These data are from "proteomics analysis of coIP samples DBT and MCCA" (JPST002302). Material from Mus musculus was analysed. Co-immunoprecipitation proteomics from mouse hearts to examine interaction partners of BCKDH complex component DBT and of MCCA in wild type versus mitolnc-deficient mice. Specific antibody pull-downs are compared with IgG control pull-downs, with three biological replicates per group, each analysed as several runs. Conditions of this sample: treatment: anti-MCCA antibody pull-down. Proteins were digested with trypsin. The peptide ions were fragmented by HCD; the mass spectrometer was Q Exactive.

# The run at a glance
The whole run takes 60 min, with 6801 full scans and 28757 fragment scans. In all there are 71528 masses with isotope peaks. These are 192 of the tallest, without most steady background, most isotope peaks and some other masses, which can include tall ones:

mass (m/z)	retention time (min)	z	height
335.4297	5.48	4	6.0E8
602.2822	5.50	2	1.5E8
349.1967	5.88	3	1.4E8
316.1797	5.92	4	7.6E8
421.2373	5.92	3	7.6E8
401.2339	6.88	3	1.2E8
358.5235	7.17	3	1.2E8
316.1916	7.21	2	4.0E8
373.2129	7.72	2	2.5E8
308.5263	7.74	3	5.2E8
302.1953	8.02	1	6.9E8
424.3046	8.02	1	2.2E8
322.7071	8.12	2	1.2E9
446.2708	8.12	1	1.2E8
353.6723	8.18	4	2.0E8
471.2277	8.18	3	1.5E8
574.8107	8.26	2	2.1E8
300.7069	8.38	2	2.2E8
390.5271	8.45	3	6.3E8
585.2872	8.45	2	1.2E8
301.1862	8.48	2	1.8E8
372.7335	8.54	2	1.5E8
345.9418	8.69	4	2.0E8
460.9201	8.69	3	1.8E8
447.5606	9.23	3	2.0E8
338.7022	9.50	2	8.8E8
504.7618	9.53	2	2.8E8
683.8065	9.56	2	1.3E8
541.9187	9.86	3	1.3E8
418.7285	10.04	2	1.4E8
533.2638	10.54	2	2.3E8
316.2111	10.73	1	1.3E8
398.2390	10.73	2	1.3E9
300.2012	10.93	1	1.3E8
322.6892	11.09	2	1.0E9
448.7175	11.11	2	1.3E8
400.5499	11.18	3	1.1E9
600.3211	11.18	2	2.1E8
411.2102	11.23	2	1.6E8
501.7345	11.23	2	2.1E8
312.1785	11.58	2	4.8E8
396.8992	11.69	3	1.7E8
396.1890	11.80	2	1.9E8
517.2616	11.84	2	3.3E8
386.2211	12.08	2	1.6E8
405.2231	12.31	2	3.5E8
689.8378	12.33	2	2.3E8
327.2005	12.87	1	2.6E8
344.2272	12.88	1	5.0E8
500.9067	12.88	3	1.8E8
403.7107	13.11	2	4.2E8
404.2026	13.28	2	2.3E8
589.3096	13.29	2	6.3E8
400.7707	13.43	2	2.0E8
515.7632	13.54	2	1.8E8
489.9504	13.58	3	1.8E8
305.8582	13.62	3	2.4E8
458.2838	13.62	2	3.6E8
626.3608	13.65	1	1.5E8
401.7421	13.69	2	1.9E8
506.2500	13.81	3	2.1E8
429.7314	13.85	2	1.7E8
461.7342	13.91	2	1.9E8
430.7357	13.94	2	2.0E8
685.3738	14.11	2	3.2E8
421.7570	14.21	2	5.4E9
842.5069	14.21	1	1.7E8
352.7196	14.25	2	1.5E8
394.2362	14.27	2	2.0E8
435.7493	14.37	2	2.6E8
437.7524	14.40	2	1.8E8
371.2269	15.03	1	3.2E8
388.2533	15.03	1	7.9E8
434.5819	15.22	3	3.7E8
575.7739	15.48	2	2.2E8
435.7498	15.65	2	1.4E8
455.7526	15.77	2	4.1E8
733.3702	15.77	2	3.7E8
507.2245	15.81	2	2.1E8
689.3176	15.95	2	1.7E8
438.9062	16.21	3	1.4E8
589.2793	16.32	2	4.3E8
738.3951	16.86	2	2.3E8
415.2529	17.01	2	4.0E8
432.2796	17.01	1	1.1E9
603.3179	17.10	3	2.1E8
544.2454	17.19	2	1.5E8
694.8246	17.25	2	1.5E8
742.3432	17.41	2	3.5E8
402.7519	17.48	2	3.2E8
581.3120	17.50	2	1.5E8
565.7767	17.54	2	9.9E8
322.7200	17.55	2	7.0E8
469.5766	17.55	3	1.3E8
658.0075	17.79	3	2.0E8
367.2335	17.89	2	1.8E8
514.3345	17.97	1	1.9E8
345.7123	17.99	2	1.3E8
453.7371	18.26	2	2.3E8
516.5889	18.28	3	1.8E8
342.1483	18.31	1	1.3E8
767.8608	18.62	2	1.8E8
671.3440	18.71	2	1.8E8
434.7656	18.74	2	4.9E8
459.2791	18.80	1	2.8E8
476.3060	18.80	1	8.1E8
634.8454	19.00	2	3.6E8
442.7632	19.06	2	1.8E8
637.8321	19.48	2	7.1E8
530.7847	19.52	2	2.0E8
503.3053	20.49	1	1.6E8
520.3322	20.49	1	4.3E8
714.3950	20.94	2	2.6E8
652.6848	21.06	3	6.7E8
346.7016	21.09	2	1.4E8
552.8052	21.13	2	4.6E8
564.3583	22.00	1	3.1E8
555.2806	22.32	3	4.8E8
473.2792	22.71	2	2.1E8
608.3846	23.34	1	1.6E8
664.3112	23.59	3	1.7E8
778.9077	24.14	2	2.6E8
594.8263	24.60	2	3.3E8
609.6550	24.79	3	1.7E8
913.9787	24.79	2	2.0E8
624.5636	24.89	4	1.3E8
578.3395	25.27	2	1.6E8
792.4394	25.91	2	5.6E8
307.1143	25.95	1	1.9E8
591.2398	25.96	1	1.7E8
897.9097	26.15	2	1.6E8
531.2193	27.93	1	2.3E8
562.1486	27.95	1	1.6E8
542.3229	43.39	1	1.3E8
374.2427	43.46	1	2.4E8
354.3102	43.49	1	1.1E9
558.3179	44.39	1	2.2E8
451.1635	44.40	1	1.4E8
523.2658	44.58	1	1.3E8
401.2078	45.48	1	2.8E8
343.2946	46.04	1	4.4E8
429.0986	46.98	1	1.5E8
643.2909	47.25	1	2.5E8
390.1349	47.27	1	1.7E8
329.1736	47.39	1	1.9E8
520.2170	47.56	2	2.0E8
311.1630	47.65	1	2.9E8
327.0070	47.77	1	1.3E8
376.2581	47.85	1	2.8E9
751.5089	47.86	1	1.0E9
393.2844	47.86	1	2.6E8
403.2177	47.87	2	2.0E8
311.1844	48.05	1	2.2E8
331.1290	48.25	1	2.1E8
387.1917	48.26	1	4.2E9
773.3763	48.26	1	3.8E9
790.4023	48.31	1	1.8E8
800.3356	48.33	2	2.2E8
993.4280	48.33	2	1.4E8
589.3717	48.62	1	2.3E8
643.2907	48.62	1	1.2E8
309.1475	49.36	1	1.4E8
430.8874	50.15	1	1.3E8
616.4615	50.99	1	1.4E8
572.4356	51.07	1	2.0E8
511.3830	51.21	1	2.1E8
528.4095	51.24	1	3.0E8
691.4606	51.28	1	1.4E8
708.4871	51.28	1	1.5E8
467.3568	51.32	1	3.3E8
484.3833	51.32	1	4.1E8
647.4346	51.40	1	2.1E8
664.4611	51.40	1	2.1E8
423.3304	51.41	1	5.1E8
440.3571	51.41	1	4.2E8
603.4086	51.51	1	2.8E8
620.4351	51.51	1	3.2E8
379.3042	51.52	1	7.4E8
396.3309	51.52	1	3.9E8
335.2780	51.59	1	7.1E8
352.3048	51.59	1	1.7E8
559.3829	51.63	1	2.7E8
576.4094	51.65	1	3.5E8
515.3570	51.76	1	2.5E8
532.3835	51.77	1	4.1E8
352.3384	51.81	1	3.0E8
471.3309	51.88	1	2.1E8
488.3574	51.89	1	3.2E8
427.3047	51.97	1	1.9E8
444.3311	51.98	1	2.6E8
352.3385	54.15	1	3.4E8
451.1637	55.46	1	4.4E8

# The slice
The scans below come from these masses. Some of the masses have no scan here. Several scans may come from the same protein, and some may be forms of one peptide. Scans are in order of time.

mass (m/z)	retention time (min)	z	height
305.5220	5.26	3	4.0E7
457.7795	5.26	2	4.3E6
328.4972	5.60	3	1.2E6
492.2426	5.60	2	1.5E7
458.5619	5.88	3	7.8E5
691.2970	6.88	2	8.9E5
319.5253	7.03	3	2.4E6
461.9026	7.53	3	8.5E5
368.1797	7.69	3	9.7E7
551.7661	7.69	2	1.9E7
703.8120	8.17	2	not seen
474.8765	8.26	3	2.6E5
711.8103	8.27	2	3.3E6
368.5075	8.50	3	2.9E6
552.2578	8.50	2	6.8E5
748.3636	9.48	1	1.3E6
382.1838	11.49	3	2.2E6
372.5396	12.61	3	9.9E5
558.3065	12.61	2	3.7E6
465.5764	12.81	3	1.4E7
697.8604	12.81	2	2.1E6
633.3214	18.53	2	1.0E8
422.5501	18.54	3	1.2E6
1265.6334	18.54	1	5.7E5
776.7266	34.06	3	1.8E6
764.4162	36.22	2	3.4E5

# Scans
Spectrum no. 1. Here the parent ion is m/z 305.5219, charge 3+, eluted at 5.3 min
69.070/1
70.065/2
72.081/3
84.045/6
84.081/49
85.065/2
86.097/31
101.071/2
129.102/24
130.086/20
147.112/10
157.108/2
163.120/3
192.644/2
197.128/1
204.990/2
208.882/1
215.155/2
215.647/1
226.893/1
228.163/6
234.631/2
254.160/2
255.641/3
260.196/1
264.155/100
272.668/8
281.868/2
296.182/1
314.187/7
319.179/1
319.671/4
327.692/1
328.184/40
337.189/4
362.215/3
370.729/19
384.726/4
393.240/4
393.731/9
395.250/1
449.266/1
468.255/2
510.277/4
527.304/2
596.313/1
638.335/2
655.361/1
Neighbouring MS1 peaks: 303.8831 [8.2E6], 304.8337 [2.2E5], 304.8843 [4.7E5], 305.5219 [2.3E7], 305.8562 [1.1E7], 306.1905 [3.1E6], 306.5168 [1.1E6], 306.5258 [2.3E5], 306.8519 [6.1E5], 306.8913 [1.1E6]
Ion assignments: y1 (147.112) | y2 (260.196) | b2^2+ (157.108) | b4 (527.304) | b4^2+ (264.155) | b5 (655.361) | b5^2+ (328.184) | b6^2+ (384.726) | y1-18 (129.102) | y1-17 (130.086) | b2-17 (296.182) | b3-17 (395.250) | b4-17 (510.277) | b4-17^2+ (255.641) | b5-17 (638.335) | b5-18^2+ (319.179) | b5-17^2+ (319.671) | immonium V (72.081) | immonium Q-17 (84.045) | immonium K-17 (84.081) | immonium L/I (86.097) | immonium Q (101.071)
Top hit: RRVDQLK - 95%
Protein: Keratin, type II cytoskeletal 1 (KRT1, P04264, Homo sapiens) (or a close relative), a common contaminant

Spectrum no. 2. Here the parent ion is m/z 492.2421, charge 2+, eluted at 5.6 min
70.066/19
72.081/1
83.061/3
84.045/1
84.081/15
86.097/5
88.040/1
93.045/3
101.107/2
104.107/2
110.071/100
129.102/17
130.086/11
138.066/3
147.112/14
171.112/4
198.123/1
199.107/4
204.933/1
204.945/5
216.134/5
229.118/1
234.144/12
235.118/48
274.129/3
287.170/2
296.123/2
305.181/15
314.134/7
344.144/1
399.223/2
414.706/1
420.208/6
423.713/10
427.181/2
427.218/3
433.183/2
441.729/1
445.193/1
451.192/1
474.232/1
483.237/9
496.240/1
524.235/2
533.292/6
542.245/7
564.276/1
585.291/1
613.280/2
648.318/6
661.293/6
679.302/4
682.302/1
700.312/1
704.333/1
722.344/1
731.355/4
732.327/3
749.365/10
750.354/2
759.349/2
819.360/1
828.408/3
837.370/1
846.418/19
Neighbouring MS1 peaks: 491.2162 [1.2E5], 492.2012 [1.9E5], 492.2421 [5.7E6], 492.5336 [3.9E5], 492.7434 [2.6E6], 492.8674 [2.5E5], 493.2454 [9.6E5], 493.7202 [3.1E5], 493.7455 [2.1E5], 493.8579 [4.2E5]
Ion assignments: y1 (147.112) | y2 (234.144) | y3 (305.181) | y4 (420.208) | y5 (533.292) | y6 (648.318) | y7 (749.365) | y8 (846.418) | y8^2+ (423.713) | b2 (235.118) | b4 (451.192) | b5 (564.276) | b6 (679.302) | b8 (837.370) | y1-18 (129.102) | y1-17 (130.086) | y2-18 (216.134) | y3-18 (287.170) | y7-18 (731.355) | y8-18 (828.408) | y8-18^2+ (414.706) | b4-18 (433.183) | b6-18 (661.293) | b7-18 (732.327) | b8-18 (819.360) | prec-18^2+ (483.237) | internal-PT-28 (171.112) | internal-PT (199.107) | internal-DL (229.118) | internal-PTD-18 (296.123) | internal-PTD (314.134) | internal-DLD (344.144) | internal-PTDL (427.218) | internal-TDLD (445.193) | internal-PTDLD (542.245) | internal-PTDLDA (613.280) | immonium P (70.066) | immonium K-17 (84.081) | immonium L/I (86.097) | immonium D (88.040) | immonium K (101.107) | immonium H (110.071)
Top hit: HPTDLDASK - 99%
Protein: Creatine kinase S-type, mitochondrial (Ckmt2, Q6P8J7)

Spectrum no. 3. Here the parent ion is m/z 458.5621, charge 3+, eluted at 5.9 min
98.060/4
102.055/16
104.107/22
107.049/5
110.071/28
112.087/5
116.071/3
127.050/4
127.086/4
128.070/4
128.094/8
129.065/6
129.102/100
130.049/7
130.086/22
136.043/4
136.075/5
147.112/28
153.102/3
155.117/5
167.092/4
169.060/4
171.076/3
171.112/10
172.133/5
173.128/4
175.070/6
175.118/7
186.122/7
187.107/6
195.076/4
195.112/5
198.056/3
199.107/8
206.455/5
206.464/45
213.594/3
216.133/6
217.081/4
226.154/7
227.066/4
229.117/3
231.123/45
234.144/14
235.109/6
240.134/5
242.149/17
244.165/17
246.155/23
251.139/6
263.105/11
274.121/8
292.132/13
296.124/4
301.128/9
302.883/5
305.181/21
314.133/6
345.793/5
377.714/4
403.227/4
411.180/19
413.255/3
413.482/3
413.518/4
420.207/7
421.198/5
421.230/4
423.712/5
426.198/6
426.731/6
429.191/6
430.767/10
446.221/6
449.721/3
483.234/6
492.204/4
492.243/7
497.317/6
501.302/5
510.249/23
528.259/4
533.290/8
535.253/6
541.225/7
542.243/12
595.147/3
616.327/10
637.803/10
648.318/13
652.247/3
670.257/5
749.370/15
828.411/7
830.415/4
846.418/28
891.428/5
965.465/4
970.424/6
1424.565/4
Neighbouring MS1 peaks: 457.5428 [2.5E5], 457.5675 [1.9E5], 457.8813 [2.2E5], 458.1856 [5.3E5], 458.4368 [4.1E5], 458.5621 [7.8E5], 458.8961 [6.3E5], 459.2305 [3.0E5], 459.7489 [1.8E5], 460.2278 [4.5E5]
Relative to scan 2, this peptide measures about 390.19 Da heavier. Recurring here: scan 2's y2, y3, y4, y5, y6, y7, y8 and y8^2+.
Ion assignments: y1 (147.112) | y2 (234.144) | y3 (305.181) | y4 (420.207) | y5 (533.290) | y6 (648.318) | y7 (749.370) | y8 (846.418) | y8^2+ (423.712) | y9^2+ (492.243) | y11^2+ (637.803) | b2 (263.105) | b4 (528.259) | b7^2+ (421.198) | b9^2+ (535.253) | y1-18 (129.102) | y1-17 (130.086) | y2-18 (216.133) | y8-18 (828.411) | y9-18 (965.465) | y9-18^2+ (483.234) | b4-18 (510.249) | a2 (235.109) | internal-PTD-18 (296.124) | internal-PTD (314.133) | internal-M[+31.9898]KH (429.191) | internal-PTDLD (542.243) | immonium H (110.071)
Top hit: VM[+31.9898]KHPTDLDASK - 90%
Protein: Creatine kinase S-type, mitochondrial (Ckmt2, Q6P8J7)

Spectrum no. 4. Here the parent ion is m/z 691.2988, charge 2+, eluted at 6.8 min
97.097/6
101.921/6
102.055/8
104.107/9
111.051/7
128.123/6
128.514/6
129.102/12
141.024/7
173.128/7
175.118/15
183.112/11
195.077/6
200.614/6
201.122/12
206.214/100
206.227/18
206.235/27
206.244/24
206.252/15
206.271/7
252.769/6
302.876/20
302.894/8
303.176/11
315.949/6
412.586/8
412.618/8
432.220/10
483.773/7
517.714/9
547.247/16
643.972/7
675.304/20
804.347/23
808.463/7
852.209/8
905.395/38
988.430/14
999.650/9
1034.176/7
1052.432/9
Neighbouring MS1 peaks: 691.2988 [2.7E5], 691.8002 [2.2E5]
Ion assignments: y1 (175.118) | y2 (303.176) | y3 (432.220) | y4 (547.247) | y5 (675.304) | y6 (804.347) | y7 (905.395) | y8 (1052.432) | b2 (201.122) | y8-64 (988.430) | y8-18^2+ (517.714) | b2-18 (183.112) | a2 (173.128) | immonium E (102.055)
Top hit: LSEM[+15.9949]TEQDQ[+0.9840]QR - 85%; or LSEM[+15.9949]TEQDQQ[+0.9840]R - 10%
Same sequence; the site is what is uncertain.
Protein: Creatine kinase S-type, mitochondrial (Ckmt2, Q6P8J7)

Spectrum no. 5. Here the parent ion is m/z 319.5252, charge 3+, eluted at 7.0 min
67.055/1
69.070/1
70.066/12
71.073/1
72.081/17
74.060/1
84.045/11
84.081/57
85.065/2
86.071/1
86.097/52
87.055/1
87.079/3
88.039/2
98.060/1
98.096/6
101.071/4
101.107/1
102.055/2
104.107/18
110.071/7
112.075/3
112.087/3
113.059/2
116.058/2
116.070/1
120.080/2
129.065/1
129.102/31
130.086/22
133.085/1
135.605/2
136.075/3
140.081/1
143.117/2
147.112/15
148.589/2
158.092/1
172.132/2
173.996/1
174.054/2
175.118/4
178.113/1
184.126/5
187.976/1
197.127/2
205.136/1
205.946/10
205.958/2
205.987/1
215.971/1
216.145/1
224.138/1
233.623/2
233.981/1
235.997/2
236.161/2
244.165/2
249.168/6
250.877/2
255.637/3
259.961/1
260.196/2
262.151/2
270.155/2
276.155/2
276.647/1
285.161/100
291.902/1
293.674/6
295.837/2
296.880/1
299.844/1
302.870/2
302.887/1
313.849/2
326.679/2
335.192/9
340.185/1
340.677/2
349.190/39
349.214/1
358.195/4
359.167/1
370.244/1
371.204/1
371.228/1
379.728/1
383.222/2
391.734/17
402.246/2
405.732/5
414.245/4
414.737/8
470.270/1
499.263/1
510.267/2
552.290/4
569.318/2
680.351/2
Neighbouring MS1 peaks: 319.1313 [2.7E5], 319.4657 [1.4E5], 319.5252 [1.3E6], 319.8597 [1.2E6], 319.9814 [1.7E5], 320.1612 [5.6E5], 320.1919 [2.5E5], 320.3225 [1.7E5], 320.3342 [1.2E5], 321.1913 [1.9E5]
Compared with scan 1, the neutral mass is about 42.01 Da heavier. Shared peaks include that scan's y1 and y2. Moved by the same mass, divided by the ion's charge: that scan's b2^2+ to 178.113, b4 to 569.318, b4^2+ to 285.161, b5^2+ to 349.190, b6^2+ to 405.732.
Ion assignments: y1 (147.112) | y1^2+ (74.060) | y2 (260.196) | y6^2+ (379.728) | b2^2+ (178.113) | b4 (569.318) | b4^2+ (285.161) | b5^2+ (349.190) | b6^2+ (405.732) | y1-18 (129.102) | y1-17 (130.086) | y3-18 (370.244) | y3-17 (371.228) | b4-17 (552.290) | b4-18^2+ (276.155) | b4-17^2+ (276.647) | b5-17 (680.351) | b5-18^2+ (340.185) | b5-17^2+ (340.677) | prec-17^3+ (313.849) | internal-RVD (371.204) | internal-RVDQ (499.263) | immonium V (72.081) | immonium Q-17 (84.045) | immonium K-17 (84.081) | immonium L/I (86.097) | immonium D (88.039) | immonium Q (101.071) | immonium K (101.107) | immonium R-17 (112.087)
Top hit: [+42.0106]-RRVDQLK - 80%
Protein: Keratin, type II cytoskeletal 1 (KRT1, P04264, Homo sapiens) (or a close relative), a common contaminant, if the peptide is right

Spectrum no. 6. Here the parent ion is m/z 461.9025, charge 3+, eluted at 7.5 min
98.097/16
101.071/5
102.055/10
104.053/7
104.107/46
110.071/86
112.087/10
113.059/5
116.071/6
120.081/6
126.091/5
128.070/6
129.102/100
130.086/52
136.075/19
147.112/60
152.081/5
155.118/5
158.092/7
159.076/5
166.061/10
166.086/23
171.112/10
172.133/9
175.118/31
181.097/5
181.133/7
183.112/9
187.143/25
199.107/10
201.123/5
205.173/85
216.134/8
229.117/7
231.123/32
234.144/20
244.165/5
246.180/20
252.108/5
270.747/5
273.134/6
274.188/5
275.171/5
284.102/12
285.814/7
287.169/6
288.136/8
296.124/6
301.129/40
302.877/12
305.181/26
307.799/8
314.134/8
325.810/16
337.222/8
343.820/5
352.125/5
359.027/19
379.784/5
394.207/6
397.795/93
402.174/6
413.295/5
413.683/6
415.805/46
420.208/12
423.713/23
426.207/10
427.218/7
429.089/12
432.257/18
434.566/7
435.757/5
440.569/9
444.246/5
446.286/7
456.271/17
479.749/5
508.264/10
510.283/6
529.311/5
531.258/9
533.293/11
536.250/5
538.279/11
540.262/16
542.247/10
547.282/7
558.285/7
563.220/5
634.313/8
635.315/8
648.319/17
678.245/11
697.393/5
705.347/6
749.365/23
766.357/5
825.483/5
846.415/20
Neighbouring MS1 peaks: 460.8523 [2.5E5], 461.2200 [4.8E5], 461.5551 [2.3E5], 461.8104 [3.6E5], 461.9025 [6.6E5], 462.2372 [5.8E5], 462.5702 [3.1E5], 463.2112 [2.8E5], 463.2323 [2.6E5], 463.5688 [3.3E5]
Relative to scan 3, the neutral mass is about 10.02 Da heavier. Recurring here: that scan's y2, y3, y4, y5, y6, y7, y8 and y8^2+. Moved by the same mass, divided by the ion's charge: scan 3's b4 to 538.279, b7^2+ to 426.207, b9^2+ to 540.262.
Ion assignments: y1 (147.112) | y2 (234.144) | y3 (305.181) | y4 (420.208) | y5 (533.293) | y6 (648.319) | y7 (749.365) | y8 (846.415) | y8^2+ (423.713) | b1 (126.091) | b4 (538.279) | b7^2+ (426.207) | b9^2+ (540.262) | y1-18 (129.102) | y1-17 (130.086) | y2-18 (216.134) | y3-18 (287.169) | y10-18^2+ (547.282) | b3-64 (337.222) | b9-18^2+ (531.258) | a1 (98.097) | a4 (510.283) | prec-64^3+ (440.569) | internal-PTD-18 (296.124) | internal-PTD (314.134) | internal-PTDL (427.218) | internal-PTDLD (542.247) | immonium M (104.053) | immonium H (110.071)
Top hit: [+26.0157]-VM[+15.9949]KHPTDLDASK - 80%
Protein: Creatine kinase S-type, mitochondrial (Ckmt2, Q6P8J7), if the peptide is right

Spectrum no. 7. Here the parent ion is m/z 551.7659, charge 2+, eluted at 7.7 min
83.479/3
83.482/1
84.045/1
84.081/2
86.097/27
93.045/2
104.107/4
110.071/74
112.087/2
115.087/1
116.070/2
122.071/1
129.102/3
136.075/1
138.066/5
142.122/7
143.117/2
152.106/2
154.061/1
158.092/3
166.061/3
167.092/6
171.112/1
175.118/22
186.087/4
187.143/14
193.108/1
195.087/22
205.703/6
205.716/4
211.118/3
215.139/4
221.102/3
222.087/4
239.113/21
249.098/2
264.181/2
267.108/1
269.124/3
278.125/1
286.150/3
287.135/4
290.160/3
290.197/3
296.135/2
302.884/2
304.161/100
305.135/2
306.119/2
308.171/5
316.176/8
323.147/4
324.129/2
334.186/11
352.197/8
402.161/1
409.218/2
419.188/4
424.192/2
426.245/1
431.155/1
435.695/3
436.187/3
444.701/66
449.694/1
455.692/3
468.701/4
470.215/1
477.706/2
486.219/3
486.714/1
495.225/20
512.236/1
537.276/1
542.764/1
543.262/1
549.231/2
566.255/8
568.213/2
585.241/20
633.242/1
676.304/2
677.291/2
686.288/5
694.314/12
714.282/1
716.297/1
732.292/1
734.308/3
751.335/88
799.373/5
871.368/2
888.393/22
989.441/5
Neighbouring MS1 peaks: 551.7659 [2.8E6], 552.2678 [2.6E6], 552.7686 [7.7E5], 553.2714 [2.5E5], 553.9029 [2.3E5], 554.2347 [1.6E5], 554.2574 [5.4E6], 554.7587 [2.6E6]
Ion assignments: y1 (175.118) | y2 (304.161) | y3 (419.188) | y4 (566.255) | y5 (694.314) | y6 (751.335) | y7 (888.393) | y7^2+ (444.701) | y8 (989.441) | y8^2+ (495.225) | b2 (215.139) | b3 (352.197) | b4 (409.218) | b5 (537.276) | b7 (799.373) | y1-17 (158.092) | y2-18 (286.150) | y2-17 (287.135) | y3-17 (402.161) | y4-17 (549.231) | y5-18 (676.304) | y5-17 (677.291) | y6-17 (734.308) | y7-17 (871.368) | y7-18^2+ (435.695) | y7-17^2+ (436.187) | y8-18^2+ (486.219) | y8-17^2+ (486.714) | b3-18 (334.186) | a2 (187.143) | prec-18^2+ (542.764) | internal-HG-28 (167.092) | internal-GQ (186.087) | internal-HG (195.087) | internal-TH-28 (211.118) | internal-TH-18 (221.102) | internal-TH (239.113) | internal-THG-18 (278.125) | internal-THG (296.135) | internal-HGQ (323.147) | internal-THGQ (424.192) | internal-HGQF (470.215) | immonium E-18 (84.045) | immonium L/I (86.097) | immonium H (110.071) | immonium R-17 (112.087) | prec-18^2+ 13C (543.262)
Top hit: ITHGQFDER - 99%
Protein: Creatine kinase S-type, mitochondrial (Ckmt2, Q6P8J7)

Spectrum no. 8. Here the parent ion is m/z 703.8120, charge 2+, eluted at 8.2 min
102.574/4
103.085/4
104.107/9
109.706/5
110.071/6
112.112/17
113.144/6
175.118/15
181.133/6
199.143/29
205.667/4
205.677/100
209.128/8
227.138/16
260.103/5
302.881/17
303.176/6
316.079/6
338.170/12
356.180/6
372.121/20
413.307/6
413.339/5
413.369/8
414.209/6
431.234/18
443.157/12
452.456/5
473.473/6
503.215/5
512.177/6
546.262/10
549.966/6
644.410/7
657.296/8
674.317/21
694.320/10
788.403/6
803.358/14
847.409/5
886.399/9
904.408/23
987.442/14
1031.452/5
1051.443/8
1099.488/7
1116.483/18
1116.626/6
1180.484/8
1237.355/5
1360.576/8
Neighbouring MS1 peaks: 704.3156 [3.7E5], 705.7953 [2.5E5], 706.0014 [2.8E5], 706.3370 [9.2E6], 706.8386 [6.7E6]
Ion assignments: y1 (175.118) | y2 (303.176) | y3 (431.234) | y4 (546.262) | y5 (674.317) | y6 (803.358) | y7 (904.408) | y8 (1051.443) | y9 (1180.484) | b2 (227.138) | b3 (356.180) | b4 (503.215) | y3-17 (414.209) | y5-17 (657.296) | y7-18 (886.399) | y8-64 (987.442) | y9-64 (1116.483) | b2-18 (209.128) | b3-18 (338.170) | a1 (112.112) | a2 (199.143)
Top hit: [+26.0157]-LSEM[+15.9949]TEQDQQR - 85%
Protein: Creatine kinase S-type, mitochondrial (Ckmt2, Q6P8J7)

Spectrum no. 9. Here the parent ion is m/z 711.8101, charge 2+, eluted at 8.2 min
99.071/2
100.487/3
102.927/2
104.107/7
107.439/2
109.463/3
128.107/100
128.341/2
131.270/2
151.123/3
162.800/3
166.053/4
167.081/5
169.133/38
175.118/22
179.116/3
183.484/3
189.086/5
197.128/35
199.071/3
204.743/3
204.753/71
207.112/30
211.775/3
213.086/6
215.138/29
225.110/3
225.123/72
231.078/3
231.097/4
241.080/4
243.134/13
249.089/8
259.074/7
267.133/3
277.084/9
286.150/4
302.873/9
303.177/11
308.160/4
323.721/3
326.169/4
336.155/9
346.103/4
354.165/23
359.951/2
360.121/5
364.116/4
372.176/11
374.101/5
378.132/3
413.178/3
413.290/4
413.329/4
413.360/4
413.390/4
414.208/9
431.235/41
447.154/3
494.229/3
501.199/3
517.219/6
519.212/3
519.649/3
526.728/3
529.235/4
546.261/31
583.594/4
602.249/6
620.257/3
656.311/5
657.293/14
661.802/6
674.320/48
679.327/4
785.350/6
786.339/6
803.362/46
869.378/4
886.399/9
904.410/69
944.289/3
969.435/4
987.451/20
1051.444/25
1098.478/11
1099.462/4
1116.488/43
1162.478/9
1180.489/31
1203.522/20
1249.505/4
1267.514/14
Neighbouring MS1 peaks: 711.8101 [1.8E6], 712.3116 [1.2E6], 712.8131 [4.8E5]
Against scan 8, the neutral mass is about 16.00 Da heavier. Shared peaks include that scan's y2, y3, y4, y5, y6, y7, y8 and y9. Moved by the same mass: scan 8's b2 to 243.134, b3 to 372.176, b4 to 519.212.
Ion assignments: y1 (175.118) | y2 (303.177) | y3 (431.235) | y4 (546.261) | y5 (674.320) | y6 (803.362) | y7 (904.410) | y8 (1051.444) | y9 (1180.489) | y10 (1267.514) | b2 (243.134) | b3 (372.176) | b4 (519.212) | b5 (620.257) | y2-17 (286.150) | y3-17 (414.208) | y4-17 (529.235) | y5-18 (656.311) | y5-17 (657.293) | y6-18 (785.350) | y6-17 (786.339) | y7-18 (886.399) | y8-64 (987.451) | y8-18^2+ (517.219) | y9-64 (1116.488) | y9-18 (1162.478) | y10-64 (1203.522) | y10-18 (1249.505) | b2-18 (225.123) | b3-18 (354.165) | b4-18 (501.199) | b5-18 (602.249) | a1 (128.107) | a2 (215.138) | internal-TE-18 (213.086) | internal-M[+15.9949]T-18 (231.078) | internal-TE (231.097) | internal-M[+15.9949]T (249.089) | internal-EM[+15.9949]-18 (259.074) | internal-EM[+15.9949] (277.084) | internal-SEM[+15.9949]-18 (346.103) | internal-EM[+15.9949]T-18 (360.121) | internal-SEM[+15.9949] (364.116) | internal-EM[+15.9949]T (378.132)
Top hit: [+42.0106]-LSEM[+15.9949]TEQDQQR - 85%
Protein: Creatine kinase S-type, mitochondrial (Ckmt2, Q6P8J7)

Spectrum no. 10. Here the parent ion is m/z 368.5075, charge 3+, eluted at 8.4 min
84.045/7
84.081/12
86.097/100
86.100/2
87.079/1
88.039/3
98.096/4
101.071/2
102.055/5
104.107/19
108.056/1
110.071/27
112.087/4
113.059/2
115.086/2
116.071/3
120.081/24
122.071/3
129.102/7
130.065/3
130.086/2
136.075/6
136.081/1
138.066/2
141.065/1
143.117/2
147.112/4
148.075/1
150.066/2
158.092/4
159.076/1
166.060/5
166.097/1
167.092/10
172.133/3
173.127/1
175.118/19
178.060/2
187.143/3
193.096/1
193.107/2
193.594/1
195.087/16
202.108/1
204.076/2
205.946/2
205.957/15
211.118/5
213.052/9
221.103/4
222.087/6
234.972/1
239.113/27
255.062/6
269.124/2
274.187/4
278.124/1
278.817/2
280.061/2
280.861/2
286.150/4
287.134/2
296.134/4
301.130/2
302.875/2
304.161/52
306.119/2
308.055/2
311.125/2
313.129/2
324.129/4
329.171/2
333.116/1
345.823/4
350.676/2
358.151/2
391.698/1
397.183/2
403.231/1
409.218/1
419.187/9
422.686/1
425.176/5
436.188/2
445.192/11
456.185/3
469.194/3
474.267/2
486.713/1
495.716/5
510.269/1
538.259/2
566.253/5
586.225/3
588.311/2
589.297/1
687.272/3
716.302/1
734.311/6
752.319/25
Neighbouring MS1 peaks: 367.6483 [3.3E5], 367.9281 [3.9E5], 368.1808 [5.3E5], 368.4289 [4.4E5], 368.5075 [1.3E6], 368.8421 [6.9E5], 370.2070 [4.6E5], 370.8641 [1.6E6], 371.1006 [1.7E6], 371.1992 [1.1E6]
Relative to scan 7, the neutral mass is about 0.98 Da heavier. The peaks in common include that scan's b4, y1, y2, y3 and y4. Shifted by that mass, divided by the ion's charge: scan 7's b5 to 538.259, y6 to 752.319, y7^2+ to 445.192, y8^2+ to 495.716.
Ion assignments: y1 (175.118) | y2 (304.161) | y3 (419.187) | y4 (566.253) | y6 (752.319) | y7^2+ (445.192) | y8^2+ (495.716) | b4 (409.218) | b5 (538.259) | y1-17 (158.092) | y2-18 (286.150) | y2-17 (287.134) | y6-18 (734.311) | y7-18^2+ (436.188) | y8-18^2+ (486.713) | a2 (187.143) | a5 (510.269) | internal-HG-28 (167.092) | internal-HG (195.087) | internal-TH-28 (211.118) | internal-TH-18 (221.103) | internal-TH (239.113) | internal-THG-18 (278.124) | internal-THG (296.134) | internal-HGQ[+0.9840] (324.129) | internal-THGQ[+0.9840] (425.176) | immonium E-18 (84.045) | immonium L/I (86.097) | immonium D (88.039) | immonium E (102.055) | immonium H (110.071) | immonium R-17 (112.087) | immonium F (120.081)
Top hit: ITHGQ[+0.9840]FDER - 99%
Protein: Creatine kinase S-type, mitochondrial (Ckmt2, Q6P8J7)

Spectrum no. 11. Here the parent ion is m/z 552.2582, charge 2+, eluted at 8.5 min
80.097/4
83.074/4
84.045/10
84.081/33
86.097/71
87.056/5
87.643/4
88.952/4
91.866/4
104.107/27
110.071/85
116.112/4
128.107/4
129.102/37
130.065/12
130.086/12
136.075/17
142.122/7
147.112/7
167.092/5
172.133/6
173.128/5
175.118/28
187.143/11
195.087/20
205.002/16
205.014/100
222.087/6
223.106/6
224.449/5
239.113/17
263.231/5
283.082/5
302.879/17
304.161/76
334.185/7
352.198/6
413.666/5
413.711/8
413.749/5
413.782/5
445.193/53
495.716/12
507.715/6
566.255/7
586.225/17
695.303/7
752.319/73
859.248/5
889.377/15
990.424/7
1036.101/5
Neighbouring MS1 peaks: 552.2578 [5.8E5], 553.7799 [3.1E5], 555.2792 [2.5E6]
Same neutral mass as scan 10, at another charge and at about the same time. Recurring here: that scan's y1, y2, y4, y6, y7^2+ and y8^2+.
Ion assignments: y1 (175.118) | y2 (304.161) | y4 (566.255) | y5 (695.303) | y6 (752.319) | y7 (889.377) | y7^2+ (445.193) | y8 (990.424) | y8^2+ (495.716) | b3 (352.198) | b3-18 (334.185) | a2 (187.143) | internal-HG-28 (167.092) | internal-HG (195.087) | internal-TH (239.113) | immonium E-18 (84.045) | immonium L/I (86.097) | immonium H (110.071)
Top hit: ITHGQ[+0.9840]FDER - 99%
Protein: Creatine kinase S-type, mitochondrial (Ckmt2, Q6P8J7)

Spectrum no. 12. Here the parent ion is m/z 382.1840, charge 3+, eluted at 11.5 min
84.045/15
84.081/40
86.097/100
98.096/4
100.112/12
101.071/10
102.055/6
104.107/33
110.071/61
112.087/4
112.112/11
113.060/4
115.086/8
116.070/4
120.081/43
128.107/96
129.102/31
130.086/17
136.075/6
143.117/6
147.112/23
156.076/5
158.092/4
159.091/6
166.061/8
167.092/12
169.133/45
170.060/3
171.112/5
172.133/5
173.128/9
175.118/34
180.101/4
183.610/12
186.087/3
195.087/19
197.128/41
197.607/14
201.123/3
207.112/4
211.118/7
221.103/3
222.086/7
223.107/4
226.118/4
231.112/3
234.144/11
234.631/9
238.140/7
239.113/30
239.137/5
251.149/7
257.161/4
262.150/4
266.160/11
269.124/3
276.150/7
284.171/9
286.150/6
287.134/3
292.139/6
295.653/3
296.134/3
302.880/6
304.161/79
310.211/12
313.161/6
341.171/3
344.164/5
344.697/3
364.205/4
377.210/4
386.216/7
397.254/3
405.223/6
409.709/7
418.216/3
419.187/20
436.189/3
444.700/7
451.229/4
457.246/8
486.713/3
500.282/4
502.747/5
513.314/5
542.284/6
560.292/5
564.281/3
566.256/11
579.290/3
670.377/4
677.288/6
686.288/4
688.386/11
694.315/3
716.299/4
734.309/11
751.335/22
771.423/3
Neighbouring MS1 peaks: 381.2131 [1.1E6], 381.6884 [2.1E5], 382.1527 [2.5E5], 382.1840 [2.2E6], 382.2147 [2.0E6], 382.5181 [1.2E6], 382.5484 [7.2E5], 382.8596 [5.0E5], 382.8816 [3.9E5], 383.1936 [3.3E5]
Compared with scan 7, this peptide measures about 42.01 Da heavier. The peaks in common include that scan's y1, y2, y3, y4, y5, y6 and y7^2+. Shifted by that mass: scan 7's b4 to 451.229, b5 to 579.290.
Ion assignments: y1 (175.118) | y2 (304.161) | y3 (419.187) | y4 (566.256) | y5 (694.315) | y6 (751.335) | y7^2+ (444.700) | b3^2+ (197.607) | b4 (451.229) | b4^2+ (226.118) | b5 (579.290) | y1-17 (158.092) | y2-18 (286.150) | y2-17 (287.134) | y5-17 (677.288) | y6-17 (734.309) | y7-17^2+ (436.189) | y8-17^2+ (486.713) | b2-18 (239.137) | a1 (128.107) | internal-HG-28 (167.092) | internal-GQ (186.087) | internal-HG (195.087) | internal-TH-28 (211.118) | internal-TH-18 (221.103) | internal-TH (239.113) | internal-THG (296.134) | immonium E-18 (84.045) | immonium L/I (86.097) | immonium Q (101.071) | immonium E (102.055) | immonium H (110.071) | immonium R-17 (112.087) | immonium F (120.081)
Top hit: [+42.0106]-ITHGQFDER - 80%
Protein: Creatine kinase S-type, mitochondrial (Ckmt2, Q6P8J7), if the peptide is right

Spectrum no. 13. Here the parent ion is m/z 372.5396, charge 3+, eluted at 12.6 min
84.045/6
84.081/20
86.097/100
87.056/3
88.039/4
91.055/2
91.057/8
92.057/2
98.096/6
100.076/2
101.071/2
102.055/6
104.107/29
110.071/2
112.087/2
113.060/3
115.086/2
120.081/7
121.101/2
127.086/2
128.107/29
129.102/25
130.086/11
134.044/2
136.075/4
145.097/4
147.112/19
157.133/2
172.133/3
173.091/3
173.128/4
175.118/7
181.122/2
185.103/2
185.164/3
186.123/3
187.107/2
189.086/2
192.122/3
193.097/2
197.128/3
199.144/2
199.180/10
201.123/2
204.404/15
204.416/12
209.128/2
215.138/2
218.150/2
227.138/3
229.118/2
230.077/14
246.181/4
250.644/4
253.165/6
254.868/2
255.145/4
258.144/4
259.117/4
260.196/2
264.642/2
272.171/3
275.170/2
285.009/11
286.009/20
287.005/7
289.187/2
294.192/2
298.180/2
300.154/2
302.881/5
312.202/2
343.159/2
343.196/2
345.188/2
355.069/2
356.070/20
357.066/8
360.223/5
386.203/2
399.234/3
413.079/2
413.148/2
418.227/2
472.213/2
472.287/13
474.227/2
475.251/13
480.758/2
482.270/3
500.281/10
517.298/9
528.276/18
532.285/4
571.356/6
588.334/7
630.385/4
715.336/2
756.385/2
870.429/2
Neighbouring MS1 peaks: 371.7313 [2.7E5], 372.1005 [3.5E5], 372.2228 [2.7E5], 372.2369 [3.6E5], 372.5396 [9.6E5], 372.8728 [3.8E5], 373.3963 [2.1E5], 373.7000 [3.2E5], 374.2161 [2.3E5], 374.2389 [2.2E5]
Ion assignments: y1 (147.112) | y2 (246.181) | y3 (360.223) | y4 (475.251) | y5 (588.334) | y8^2+ (480.758) | b2 (312.202) | b3 (399.234) | b4 (528.276) | b4^2+ (264.642) | b6 (756.385) | b7 (870.429) | y1-18 (129.102) | y1-17 (130.086) | y3-17 (343.196) | b2-18 (294.192) | a1 (128.107) | a4 (500.281) | internal-IDN (343.159) | immonium E-18 (84.045) | immonium K-17 (84.081) | immonium L/I (86.097) | immonium N (87.056) | immonium D (88.039) | immonium E (102.055) | immonium R-17 (112.087)
Top hit: [+42.0106]-LRSEIDNVK - 85%
Protein: Keratin, type II cytoskeletal 1 (KRT1, P04264, Homo sapiens) (or a close relative), a common contaminant

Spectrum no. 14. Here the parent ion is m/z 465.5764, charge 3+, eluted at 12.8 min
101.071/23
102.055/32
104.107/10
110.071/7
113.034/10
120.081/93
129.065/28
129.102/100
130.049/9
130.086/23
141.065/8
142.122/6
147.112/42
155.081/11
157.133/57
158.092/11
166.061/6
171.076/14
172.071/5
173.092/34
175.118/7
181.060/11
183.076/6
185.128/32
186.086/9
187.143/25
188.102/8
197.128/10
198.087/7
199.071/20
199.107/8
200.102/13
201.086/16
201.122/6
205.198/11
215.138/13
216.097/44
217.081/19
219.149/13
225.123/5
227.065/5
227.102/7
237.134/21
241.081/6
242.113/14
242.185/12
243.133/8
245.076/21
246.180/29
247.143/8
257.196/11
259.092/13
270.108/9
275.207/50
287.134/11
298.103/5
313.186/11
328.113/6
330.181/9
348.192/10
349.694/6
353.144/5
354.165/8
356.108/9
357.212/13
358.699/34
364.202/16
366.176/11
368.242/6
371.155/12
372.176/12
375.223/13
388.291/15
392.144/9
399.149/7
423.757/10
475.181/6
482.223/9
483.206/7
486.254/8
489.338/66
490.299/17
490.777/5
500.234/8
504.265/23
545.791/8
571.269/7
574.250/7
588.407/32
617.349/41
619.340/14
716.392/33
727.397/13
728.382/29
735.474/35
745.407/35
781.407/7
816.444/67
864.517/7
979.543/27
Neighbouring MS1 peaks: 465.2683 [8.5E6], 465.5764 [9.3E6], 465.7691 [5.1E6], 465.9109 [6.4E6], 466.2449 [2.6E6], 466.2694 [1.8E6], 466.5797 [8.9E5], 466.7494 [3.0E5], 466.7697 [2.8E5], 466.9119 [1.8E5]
Ion assignments: y1 (147.112) | y2 (275.207) | y3 (388.291) | y4 (489.338) | y5 (588.407) | y6 (735.474) | y6^2+ (368.242) | y7 (864.517) | y8 (979.543) | b2 (216.097) | b3 (287.134) | y1-18 (129.102) | y1-17 (130.086) | y2-18 (257.196) | y7-18^2+ (423.757) | y9-18^2+ (545.791) | b2-18 (198.087) | b2-17 (199.071) | b3-17 (270.108) | b4-17 (399.149) | a2 (188.102) | internal-FVT-18 (330.181) | internal-FVT (348.192) | internal-N[+0.9840]EF (392.144) | immonium E (102.055) | immonium F (120.081)
Top hit: TNAEN[+0.9840]EFVTIKK - 98%
Protein: Keratin, type II cytoskeletal 1 (KRT1, P04264, Homo sapiens) (or a close relative), a common contaminant

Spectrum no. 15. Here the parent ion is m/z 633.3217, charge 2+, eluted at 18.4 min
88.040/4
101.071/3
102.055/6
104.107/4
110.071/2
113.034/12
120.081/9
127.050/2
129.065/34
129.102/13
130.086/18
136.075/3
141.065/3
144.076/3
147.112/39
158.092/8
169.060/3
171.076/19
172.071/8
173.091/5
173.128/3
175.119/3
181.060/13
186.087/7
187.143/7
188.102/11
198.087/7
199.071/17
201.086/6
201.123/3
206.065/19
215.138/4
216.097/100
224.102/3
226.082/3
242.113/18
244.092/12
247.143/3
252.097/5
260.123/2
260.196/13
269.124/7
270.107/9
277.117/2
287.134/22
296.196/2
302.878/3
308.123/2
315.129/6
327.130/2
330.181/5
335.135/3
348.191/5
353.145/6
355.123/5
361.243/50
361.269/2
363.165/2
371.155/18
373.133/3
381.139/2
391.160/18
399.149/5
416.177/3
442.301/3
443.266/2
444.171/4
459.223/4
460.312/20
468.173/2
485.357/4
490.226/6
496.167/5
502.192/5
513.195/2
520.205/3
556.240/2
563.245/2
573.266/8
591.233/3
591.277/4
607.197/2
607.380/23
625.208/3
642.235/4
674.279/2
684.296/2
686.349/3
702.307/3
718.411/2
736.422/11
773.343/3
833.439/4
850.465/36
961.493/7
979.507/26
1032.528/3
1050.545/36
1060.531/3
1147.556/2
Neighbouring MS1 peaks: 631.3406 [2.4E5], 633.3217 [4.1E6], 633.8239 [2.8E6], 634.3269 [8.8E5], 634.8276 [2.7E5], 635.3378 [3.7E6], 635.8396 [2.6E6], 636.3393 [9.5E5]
Compared with scan 14, this peptide measures about 129.08 Da lighter. Shared peaks include scan 14's b2, b3 and y1. Moved by the same mass: scan 14's y8 to 850.465 (y7 here).
Ion assignments: y1 (147.112) | y2 (260.196) | y3 (361.243) | y4 (460.312) | y5 (607.380) | y6 (736.422) | y7 (850.465) | y8 (979.507) | y9 (1050.545) | b2 (216.097) | b3 (287.134) | b4 (416.177) | y1-18 (129.102) | y1-17 (130.086) | y4-18 (442.301) | y6-18 (718.411) | y7-17 (833.439) | y8-18 (961.493) | y9-18 (1032.528) | y10-17 (1147.556) | b2-18 (198.087) | b2-17 (199.071) | b3-18 (269.124) | b3-17 (270.107) | b4-17 (399.149) | b5-17 (513.195) | b6-17 (642.235) | a2 (188.102) | internal-NA-28 (158.092) | internal-AE-28 (173.091) | internal-VT-28 (173.128) | internal-NA (186.087) | internal-TI-28 (187.143) | internal-AE (201.086) | internal-VT (201.123) | internal-TI (215.138) | internal-EN-18 (226.082) | internal-EN (244.092) | internal-FV (247.143) | internal-EF (277.117) | internal-NAE (315.129) | internal-FVT-18 (330.181) | internal-FVT (348.191) | internal-ENE-18 (355.123) | internal-ENE (373.133) | internal-NEF (391.160) | internal-AENE (444.171) | internal-NEFV (490.226) | internal-ENEF (520.205) | immonium E (102.055) | immonium F (120.081)
Top hit: TNAENEFVTIK - 99%
Protein: Keratin, type II cytoskeletal 1 (KRT1, P04264, Homo sapiens) (or a close relative), a common contaminant

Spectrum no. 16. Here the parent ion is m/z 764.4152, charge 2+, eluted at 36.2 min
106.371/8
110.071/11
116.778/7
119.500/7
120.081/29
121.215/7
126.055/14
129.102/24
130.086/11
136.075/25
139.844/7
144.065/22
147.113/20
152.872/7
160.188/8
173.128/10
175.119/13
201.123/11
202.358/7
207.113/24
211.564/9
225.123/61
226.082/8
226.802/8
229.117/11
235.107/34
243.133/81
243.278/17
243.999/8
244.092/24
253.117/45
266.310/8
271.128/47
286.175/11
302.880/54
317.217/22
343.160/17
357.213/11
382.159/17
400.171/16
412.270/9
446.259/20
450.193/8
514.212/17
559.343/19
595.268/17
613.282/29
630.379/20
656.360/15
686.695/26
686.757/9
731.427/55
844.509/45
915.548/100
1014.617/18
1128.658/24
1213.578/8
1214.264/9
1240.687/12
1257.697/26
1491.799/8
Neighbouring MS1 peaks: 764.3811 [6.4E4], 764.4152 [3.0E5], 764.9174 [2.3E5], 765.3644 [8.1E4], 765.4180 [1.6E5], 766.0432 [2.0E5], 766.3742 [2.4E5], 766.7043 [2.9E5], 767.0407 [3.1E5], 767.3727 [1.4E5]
Ion assignments: y1 (147.113) | y3 (317.217) | y4 (446.259) | y5 (559.343) | y6 (630.379) | y7 (731.427) | y8 (844.509) | y9 (915.548) | y10 (1014.617) | y11 (1128.658) | y12 (1257.697) | b2 (271.128) | b3 (400.171) | b4 (514.212) | b5 (613.282) | y1-18 (129.102) | y1-17 (130.086) | y7-18^2+ (357.213) | b2-18 (253.117) | b3-18 (382.159) | b5-18 (595.268) | a1 (144.065) | a2 (243.133) | internal-VE-28 (201.123) | internal-EN-18 (226.082) | internal-VE (229.117) | internal-EN (244.092) | internal-AIT (286.175) | internal-VEN (343.160)
Top hit: [+42.0106]-EVENVAITALEGLK - 70%
Protein: Creatine kinase S-type, mitochondrial (Ckmt2, Q6P8J7), if the peptide is right

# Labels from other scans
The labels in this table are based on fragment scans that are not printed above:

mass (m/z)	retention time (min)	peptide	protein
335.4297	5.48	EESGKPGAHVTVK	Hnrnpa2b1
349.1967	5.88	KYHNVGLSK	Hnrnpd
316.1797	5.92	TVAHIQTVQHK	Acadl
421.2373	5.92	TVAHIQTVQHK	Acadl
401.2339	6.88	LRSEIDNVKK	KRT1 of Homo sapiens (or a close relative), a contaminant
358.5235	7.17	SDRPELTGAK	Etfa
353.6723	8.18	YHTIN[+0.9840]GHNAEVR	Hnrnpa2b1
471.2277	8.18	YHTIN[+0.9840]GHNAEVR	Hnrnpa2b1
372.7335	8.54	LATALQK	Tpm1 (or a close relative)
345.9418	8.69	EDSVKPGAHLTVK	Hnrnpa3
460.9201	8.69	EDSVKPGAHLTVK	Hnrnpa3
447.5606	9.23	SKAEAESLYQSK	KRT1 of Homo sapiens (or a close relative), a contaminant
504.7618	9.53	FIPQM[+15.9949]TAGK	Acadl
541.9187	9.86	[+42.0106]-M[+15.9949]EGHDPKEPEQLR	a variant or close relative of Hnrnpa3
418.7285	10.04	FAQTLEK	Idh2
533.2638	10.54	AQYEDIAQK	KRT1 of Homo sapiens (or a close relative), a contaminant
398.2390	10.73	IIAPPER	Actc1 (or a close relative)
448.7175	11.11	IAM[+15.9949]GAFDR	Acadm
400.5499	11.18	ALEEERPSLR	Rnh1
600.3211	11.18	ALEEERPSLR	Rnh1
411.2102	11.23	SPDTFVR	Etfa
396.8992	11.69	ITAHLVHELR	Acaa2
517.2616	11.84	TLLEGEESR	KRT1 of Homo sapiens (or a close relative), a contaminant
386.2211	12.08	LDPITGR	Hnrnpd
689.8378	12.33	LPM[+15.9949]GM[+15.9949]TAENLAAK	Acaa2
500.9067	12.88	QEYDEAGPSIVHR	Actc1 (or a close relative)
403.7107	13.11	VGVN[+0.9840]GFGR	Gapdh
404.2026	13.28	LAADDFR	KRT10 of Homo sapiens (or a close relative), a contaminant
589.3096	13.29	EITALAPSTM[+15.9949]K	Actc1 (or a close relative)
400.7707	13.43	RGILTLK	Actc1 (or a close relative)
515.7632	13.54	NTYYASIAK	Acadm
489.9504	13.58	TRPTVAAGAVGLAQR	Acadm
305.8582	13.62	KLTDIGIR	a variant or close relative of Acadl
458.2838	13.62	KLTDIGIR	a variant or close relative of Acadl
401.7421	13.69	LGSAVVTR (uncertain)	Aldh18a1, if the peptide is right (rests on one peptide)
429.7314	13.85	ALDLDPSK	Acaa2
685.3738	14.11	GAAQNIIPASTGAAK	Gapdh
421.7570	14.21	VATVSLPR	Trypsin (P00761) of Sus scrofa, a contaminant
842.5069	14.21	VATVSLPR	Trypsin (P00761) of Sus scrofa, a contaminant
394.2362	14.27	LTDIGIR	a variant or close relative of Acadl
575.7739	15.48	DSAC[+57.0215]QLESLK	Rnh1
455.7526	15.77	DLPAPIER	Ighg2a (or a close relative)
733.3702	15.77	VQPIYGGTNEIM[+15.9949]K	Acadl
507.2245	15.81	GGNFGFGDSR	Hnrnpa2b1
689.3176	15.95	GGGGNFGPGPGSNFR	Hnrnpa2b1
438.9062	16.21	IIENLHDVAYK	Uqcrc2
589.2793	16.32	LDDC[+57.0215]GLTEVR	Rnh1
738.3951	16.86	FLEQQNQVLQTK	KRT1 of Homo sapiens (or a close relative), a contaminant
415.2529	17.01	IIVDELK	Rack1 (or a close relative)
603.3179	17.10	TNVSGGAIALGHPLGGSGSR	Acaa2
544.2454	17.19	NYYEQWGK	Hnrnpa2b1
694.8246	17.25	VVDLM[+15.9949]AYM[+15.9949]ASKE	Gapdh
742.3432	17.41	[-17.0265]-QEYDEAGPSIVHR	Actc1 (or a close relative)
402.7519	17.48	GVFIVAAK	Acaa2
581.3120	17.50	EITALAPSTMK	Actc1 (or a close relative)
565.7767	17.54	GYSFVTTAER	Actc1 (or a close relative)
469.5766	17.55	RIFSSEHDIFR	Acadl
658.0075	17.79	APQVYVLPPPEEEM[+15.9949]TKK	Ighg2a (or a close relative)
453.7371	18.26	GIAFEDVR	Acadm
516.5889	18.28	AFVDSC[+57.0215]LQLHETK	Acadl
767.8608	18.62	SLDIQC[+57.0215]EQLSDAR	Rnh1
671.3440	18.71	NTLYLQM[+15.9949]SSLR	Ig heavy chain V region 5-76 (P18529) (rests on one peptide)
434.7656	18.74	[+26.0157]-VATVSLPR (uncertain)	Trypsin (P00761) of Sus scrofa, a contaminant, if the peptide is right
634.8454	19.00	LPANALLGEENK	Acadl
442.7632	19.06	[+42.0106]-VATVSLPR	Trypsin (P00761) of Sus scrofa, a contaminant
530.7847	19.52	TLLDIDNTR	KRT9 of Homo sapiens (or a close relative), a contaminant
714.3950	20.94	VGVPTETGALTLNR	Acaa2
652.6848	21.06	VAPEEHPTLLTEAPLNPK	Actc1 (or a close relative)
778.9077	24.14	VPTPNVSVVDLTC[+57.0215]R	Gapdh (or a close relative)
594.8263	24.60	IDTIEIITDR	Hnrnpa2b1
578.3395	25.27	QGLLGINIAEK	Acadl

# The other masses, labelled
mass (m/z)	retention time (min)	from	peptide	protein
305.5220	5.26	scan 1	RRVDQLK	KRT1 of Homo sapiens (or a close relative), a contaminant
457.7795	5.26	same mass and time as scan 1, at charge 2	RRVDQLK	KRT1 of Homo sapiens (or a close relative), a contaminant
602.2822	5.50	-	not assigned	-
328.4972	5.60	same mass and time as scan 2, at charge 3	HPTDLDASK	Ckmt2
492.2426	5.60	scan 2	HPTDLDASK	Ckmt2
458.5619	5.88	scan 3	VM[+31.9898]KHPTDLDASK	Ckmt2
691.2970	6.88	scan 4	LSEM[+15.9949]TEQDQ[+0.9840]QR (site uncertain)	Ckmt2
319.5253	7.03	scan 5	[+42.0106]-RRVDQLK (uncertain)	KRT1 of Homo sapiens (or a close relative), a contaminant, if the peptide is right
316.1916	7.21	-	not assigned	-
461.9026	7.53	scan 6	[+26.0157]-VM[+15.9949]KHPTDLDASK (uncertain)	Ckmt2, if the peptide is right
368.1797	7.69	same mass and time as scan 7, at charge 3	ITHGQFDER	Ckmt2
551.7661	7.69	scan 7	ITHGQFDER	Ckmt2
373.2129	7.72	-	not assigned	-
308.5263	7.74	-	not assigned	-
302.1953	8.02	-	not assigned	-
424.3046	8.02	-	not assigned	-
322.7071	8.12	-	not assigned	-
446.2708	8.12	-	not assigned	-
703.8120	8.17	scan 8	[+26.0157]-LSEM[+15.9949]TEQDQQR	Ckmt2
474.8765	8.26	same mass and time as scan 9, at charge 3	[+42.0106]-LSEM[+15.9949]TEQDQQR	Ckmt2
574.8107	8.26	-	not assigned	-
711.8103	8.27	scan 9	[+42.0106]-LSEM[+15.9949]TEQDQQR	Ckmt2
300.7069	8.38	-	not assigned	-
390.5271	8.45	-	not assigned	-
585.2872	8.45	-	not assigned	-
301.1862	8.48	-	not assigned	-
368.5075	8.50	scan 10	ITHGQ[+0.9840]FDER	Ckmt2
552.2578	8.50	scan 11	ITHGQ[+0.9840]FDER	Ckmt2
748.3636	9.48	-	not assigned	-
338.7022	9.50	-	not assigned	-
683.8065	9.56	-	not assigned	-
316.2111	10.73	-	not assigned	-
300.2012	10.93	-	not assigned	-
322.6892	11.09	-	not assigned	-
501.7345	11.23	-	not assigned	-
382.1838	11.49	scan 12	[+42.0106]-ITHGQFDER (uncertain)	Ckmt2, if the peptide is right
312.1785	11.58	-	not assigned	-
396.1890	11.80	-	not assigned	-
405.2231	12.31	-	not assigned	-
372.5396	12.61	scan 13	[+42.0106]-LRSEIDNVK	KRT1 of Homo sapiens (or a close relative), a contaminant
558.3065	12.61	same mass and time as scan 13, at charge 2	[+42.0106]-LRSEIDNVK	KRT1 of Homo sapiens (or a close relative), a contaminant
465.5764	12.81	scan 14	TNAEN[+0.9840]EFVTIKK	KRT1 of Homo sapiens (or a close relative), a contaminant
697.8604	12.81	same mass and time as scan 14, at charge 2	TNAEN[+0.9840]EFVTIKK	KRT1 of Homo sapiens (or a close relative), a contaminant
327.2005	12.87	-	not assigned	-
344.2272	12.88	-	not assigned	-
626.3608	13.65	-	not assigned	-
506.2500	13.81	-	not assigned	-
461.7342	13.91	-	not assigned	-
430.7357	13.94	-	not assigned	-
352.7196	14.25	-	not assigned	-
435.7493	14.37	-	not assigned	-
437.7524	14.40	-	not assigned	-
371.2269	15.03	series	likely an ethoxylated polymer, one of a series 44.026 Da apart in neutral mass	-
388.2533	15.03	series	likely an ethoxylated polymer, one of a series 44.026 Da apart in neutral mass	-
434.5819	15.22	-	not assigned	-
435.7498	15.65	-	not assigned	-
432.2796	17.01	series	likely an ethoxylated polymer, one of a series 44.026 Da apart in neutral mass	-
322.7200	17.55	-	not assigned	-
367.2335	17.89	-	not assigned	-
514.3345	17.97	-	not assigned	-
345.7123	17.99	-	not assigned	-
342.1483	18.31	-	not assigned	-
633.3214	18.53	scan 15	TNAENEFVTIK	KRT1 of Homo sapiens (or a close relative), a contaminant
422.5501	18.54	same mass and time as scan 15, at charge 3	TNAENEFVTIK	KRT1 of Homo sapiens (or a close relative), a contaminant
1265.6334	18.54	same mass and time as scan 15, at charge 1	TNAENEFVTIK	KRT1 of Homo sapiens (or a close relative), a contaminant
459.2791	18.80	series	likely an ethoxylated polymer, one of a series 44.026 Da apart in neutral mass	-
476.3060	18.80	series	likely an ethoxylated polymer, one of a series 44.026 Da apart in neutral mass	-
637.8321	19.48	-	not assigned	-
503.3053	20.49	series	likely an ethoxylated polymer, one of a series 44.026 Da apart in neutral mass	-
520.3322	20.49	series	likely an ethoxylated polymer, one of a series 44.026 Da apart in neutral mass	-
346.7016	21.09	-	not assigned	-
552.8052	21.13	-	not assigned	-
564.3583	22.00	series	likely an ethoxylated polymer, one of a series 44.026 Da apart in neutral mass	-
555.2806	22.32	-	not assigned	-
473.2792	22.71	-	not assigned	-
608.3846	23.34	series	likely an ethoxylated polymer, one of a series 44.026 Da apart in neutral mass	-
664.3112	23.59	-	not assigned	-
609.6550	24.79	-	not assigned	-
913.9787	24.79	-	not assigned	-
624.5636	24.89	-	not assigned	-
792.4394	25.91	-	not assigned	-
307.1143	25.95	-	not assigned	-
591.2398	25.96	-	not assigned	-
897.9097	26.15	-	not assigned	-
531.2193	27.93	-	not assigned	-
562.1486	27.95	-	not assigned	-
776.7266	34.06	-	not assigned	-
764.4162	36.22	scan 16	[+42.0106]-EVENVAITALEGLK (uncertain)	Ckmt2, if the peptide is right
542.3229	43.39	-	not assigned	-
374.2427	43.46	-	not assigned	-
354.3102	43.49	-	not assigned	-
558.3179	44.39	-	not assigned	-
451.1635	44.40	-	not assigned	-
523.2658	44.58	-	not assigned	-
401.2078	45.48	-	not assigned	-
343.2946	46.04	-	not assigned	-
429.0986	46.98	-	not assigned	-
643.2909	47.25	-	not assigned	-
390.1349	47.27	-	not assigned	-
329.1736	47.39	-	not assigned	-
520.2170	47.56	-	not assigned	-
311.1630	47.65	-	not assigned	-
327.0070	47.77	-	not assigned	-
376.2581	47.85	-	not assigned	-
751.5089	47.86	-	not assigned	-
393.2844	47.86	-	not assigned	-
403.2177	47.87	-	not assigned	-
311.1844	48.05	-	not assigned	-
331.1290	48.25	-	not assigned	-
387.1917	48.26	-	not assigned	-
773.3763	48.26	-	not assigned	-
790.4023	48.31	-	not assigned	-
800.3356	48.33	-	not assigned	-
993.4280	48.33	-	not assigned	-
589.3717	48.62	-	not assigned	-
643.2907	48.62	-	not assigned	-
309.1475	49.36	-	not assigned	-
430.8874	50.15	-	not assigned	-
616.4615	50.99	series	likely an ethoxylated polymer, one of a series 44.026 Da apart in neutral mass	-
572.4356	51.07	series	likely an ethoxylated polymer, one of a series 44.026 Da apart in neutral mass	-
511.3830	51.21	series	likely an ethoxylated polymer, one of a series 44.026 Da apart in neutral mass	-
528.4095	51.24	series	likely an ethoxylated polymer, one of a series 44.026 Da apart in neutral mass	-
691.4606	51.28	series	likely an ethoxylated polymer, one of a series 44.026 Da apart in neutral mass	-
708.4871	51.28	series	likely an ethoxylated polymer, one of a series 44.026 Da apart in neutral mass	-
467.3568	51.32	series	likely an ethoxylated polymer, one of a series 44.026 Da apart in neutral mass	-
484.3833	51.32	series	likely an ethoxylated polymer, one of a series 44.026 Da apart in neutral mass	-
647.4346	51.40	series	likely an ethoxylated polymer, one of a series 44.026 Da apart in neutral mass	-
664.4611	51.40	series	likely an ethoxylated polymer, one of a series 44.026 Da apart in neutral mass	-
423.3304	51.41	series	likely an ethoxylated polymer, one of a series 44.026 Da apart in neutral mass	-
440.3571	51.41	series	likely an ethoxylated polymer, one of a series 44.026 Da apart in neutral mass	-
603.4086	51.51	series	likely an ethoxylated polymer, one of a series 44.026 Da apart in neutral mass	-
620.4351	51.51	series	likely an ethoxylated polymer, one of a series 44.026 Da apart in neutral mass	-
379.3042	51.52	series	likely an ethoxylated polymer, one of a series 44.026 Da apart in neutral mass	-
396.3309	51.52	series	likely an ethoxylated polymer, one of a series 44.026 Da apart in neutral mass	-
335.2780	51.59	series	likely an ethoxylated polymer, one of a series 44.026 Da apart in neutral mass	-
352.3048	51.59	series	likely an ethoxylated polymer, one of a series 44.026 Da apart in neutral mass	-
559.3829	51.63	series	likely an ethoxylated polymer, one of a series 44.026 Da apart in neutral mass	-
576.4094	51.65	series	likely an ethoxylated polymer, one of a series 44.026 Da apart in neutral mass	-
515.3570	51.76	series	likely an ethoxylated polymer, one of a series 44.026 Da apart in neutral mass	-
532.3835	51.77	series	likely an ethoxylated polymer, one of a series 44.026 Da apart in neutral mass	-
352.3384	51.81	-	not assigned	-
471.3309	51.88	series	likely an ethoxylated polymer, one of a series 44.026 Da apart in neutral mass	-
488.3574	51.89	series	likely an ethoxylated polymer, one of a series 44.026 Da apart in neutral mass	-
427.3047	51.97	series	likely an ethoxylated polymer, one of a series 44.026 Da apart in neutral mass	-
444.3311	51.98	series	likely an ethoxylated polymer, one of a series 44.026 Da apart in neutral mass	-
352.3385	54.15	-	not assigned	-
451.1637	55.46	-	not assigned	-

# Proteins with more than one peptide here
- Scans 1, 13, 14 and 15: 4 peptides of Keratin, type II cytoskeletal 1 (KRT1, P04264, Homo sapiens), a common contaminant. These scans cover residues 240-246, 278-289 and 408-416 of its 644 residues. Scan 5 may belong here too.
- Scans 2, 3, 4, 7, 8, 9, 10 and 11: 4 peptides of Creatine kinase S-type, mitochondrial (Ckmt2, Q6P8J7). These scans cover residues 138-158 and 210-220 of its 419 residues. Scans 6, 12 and 16 may belong here too.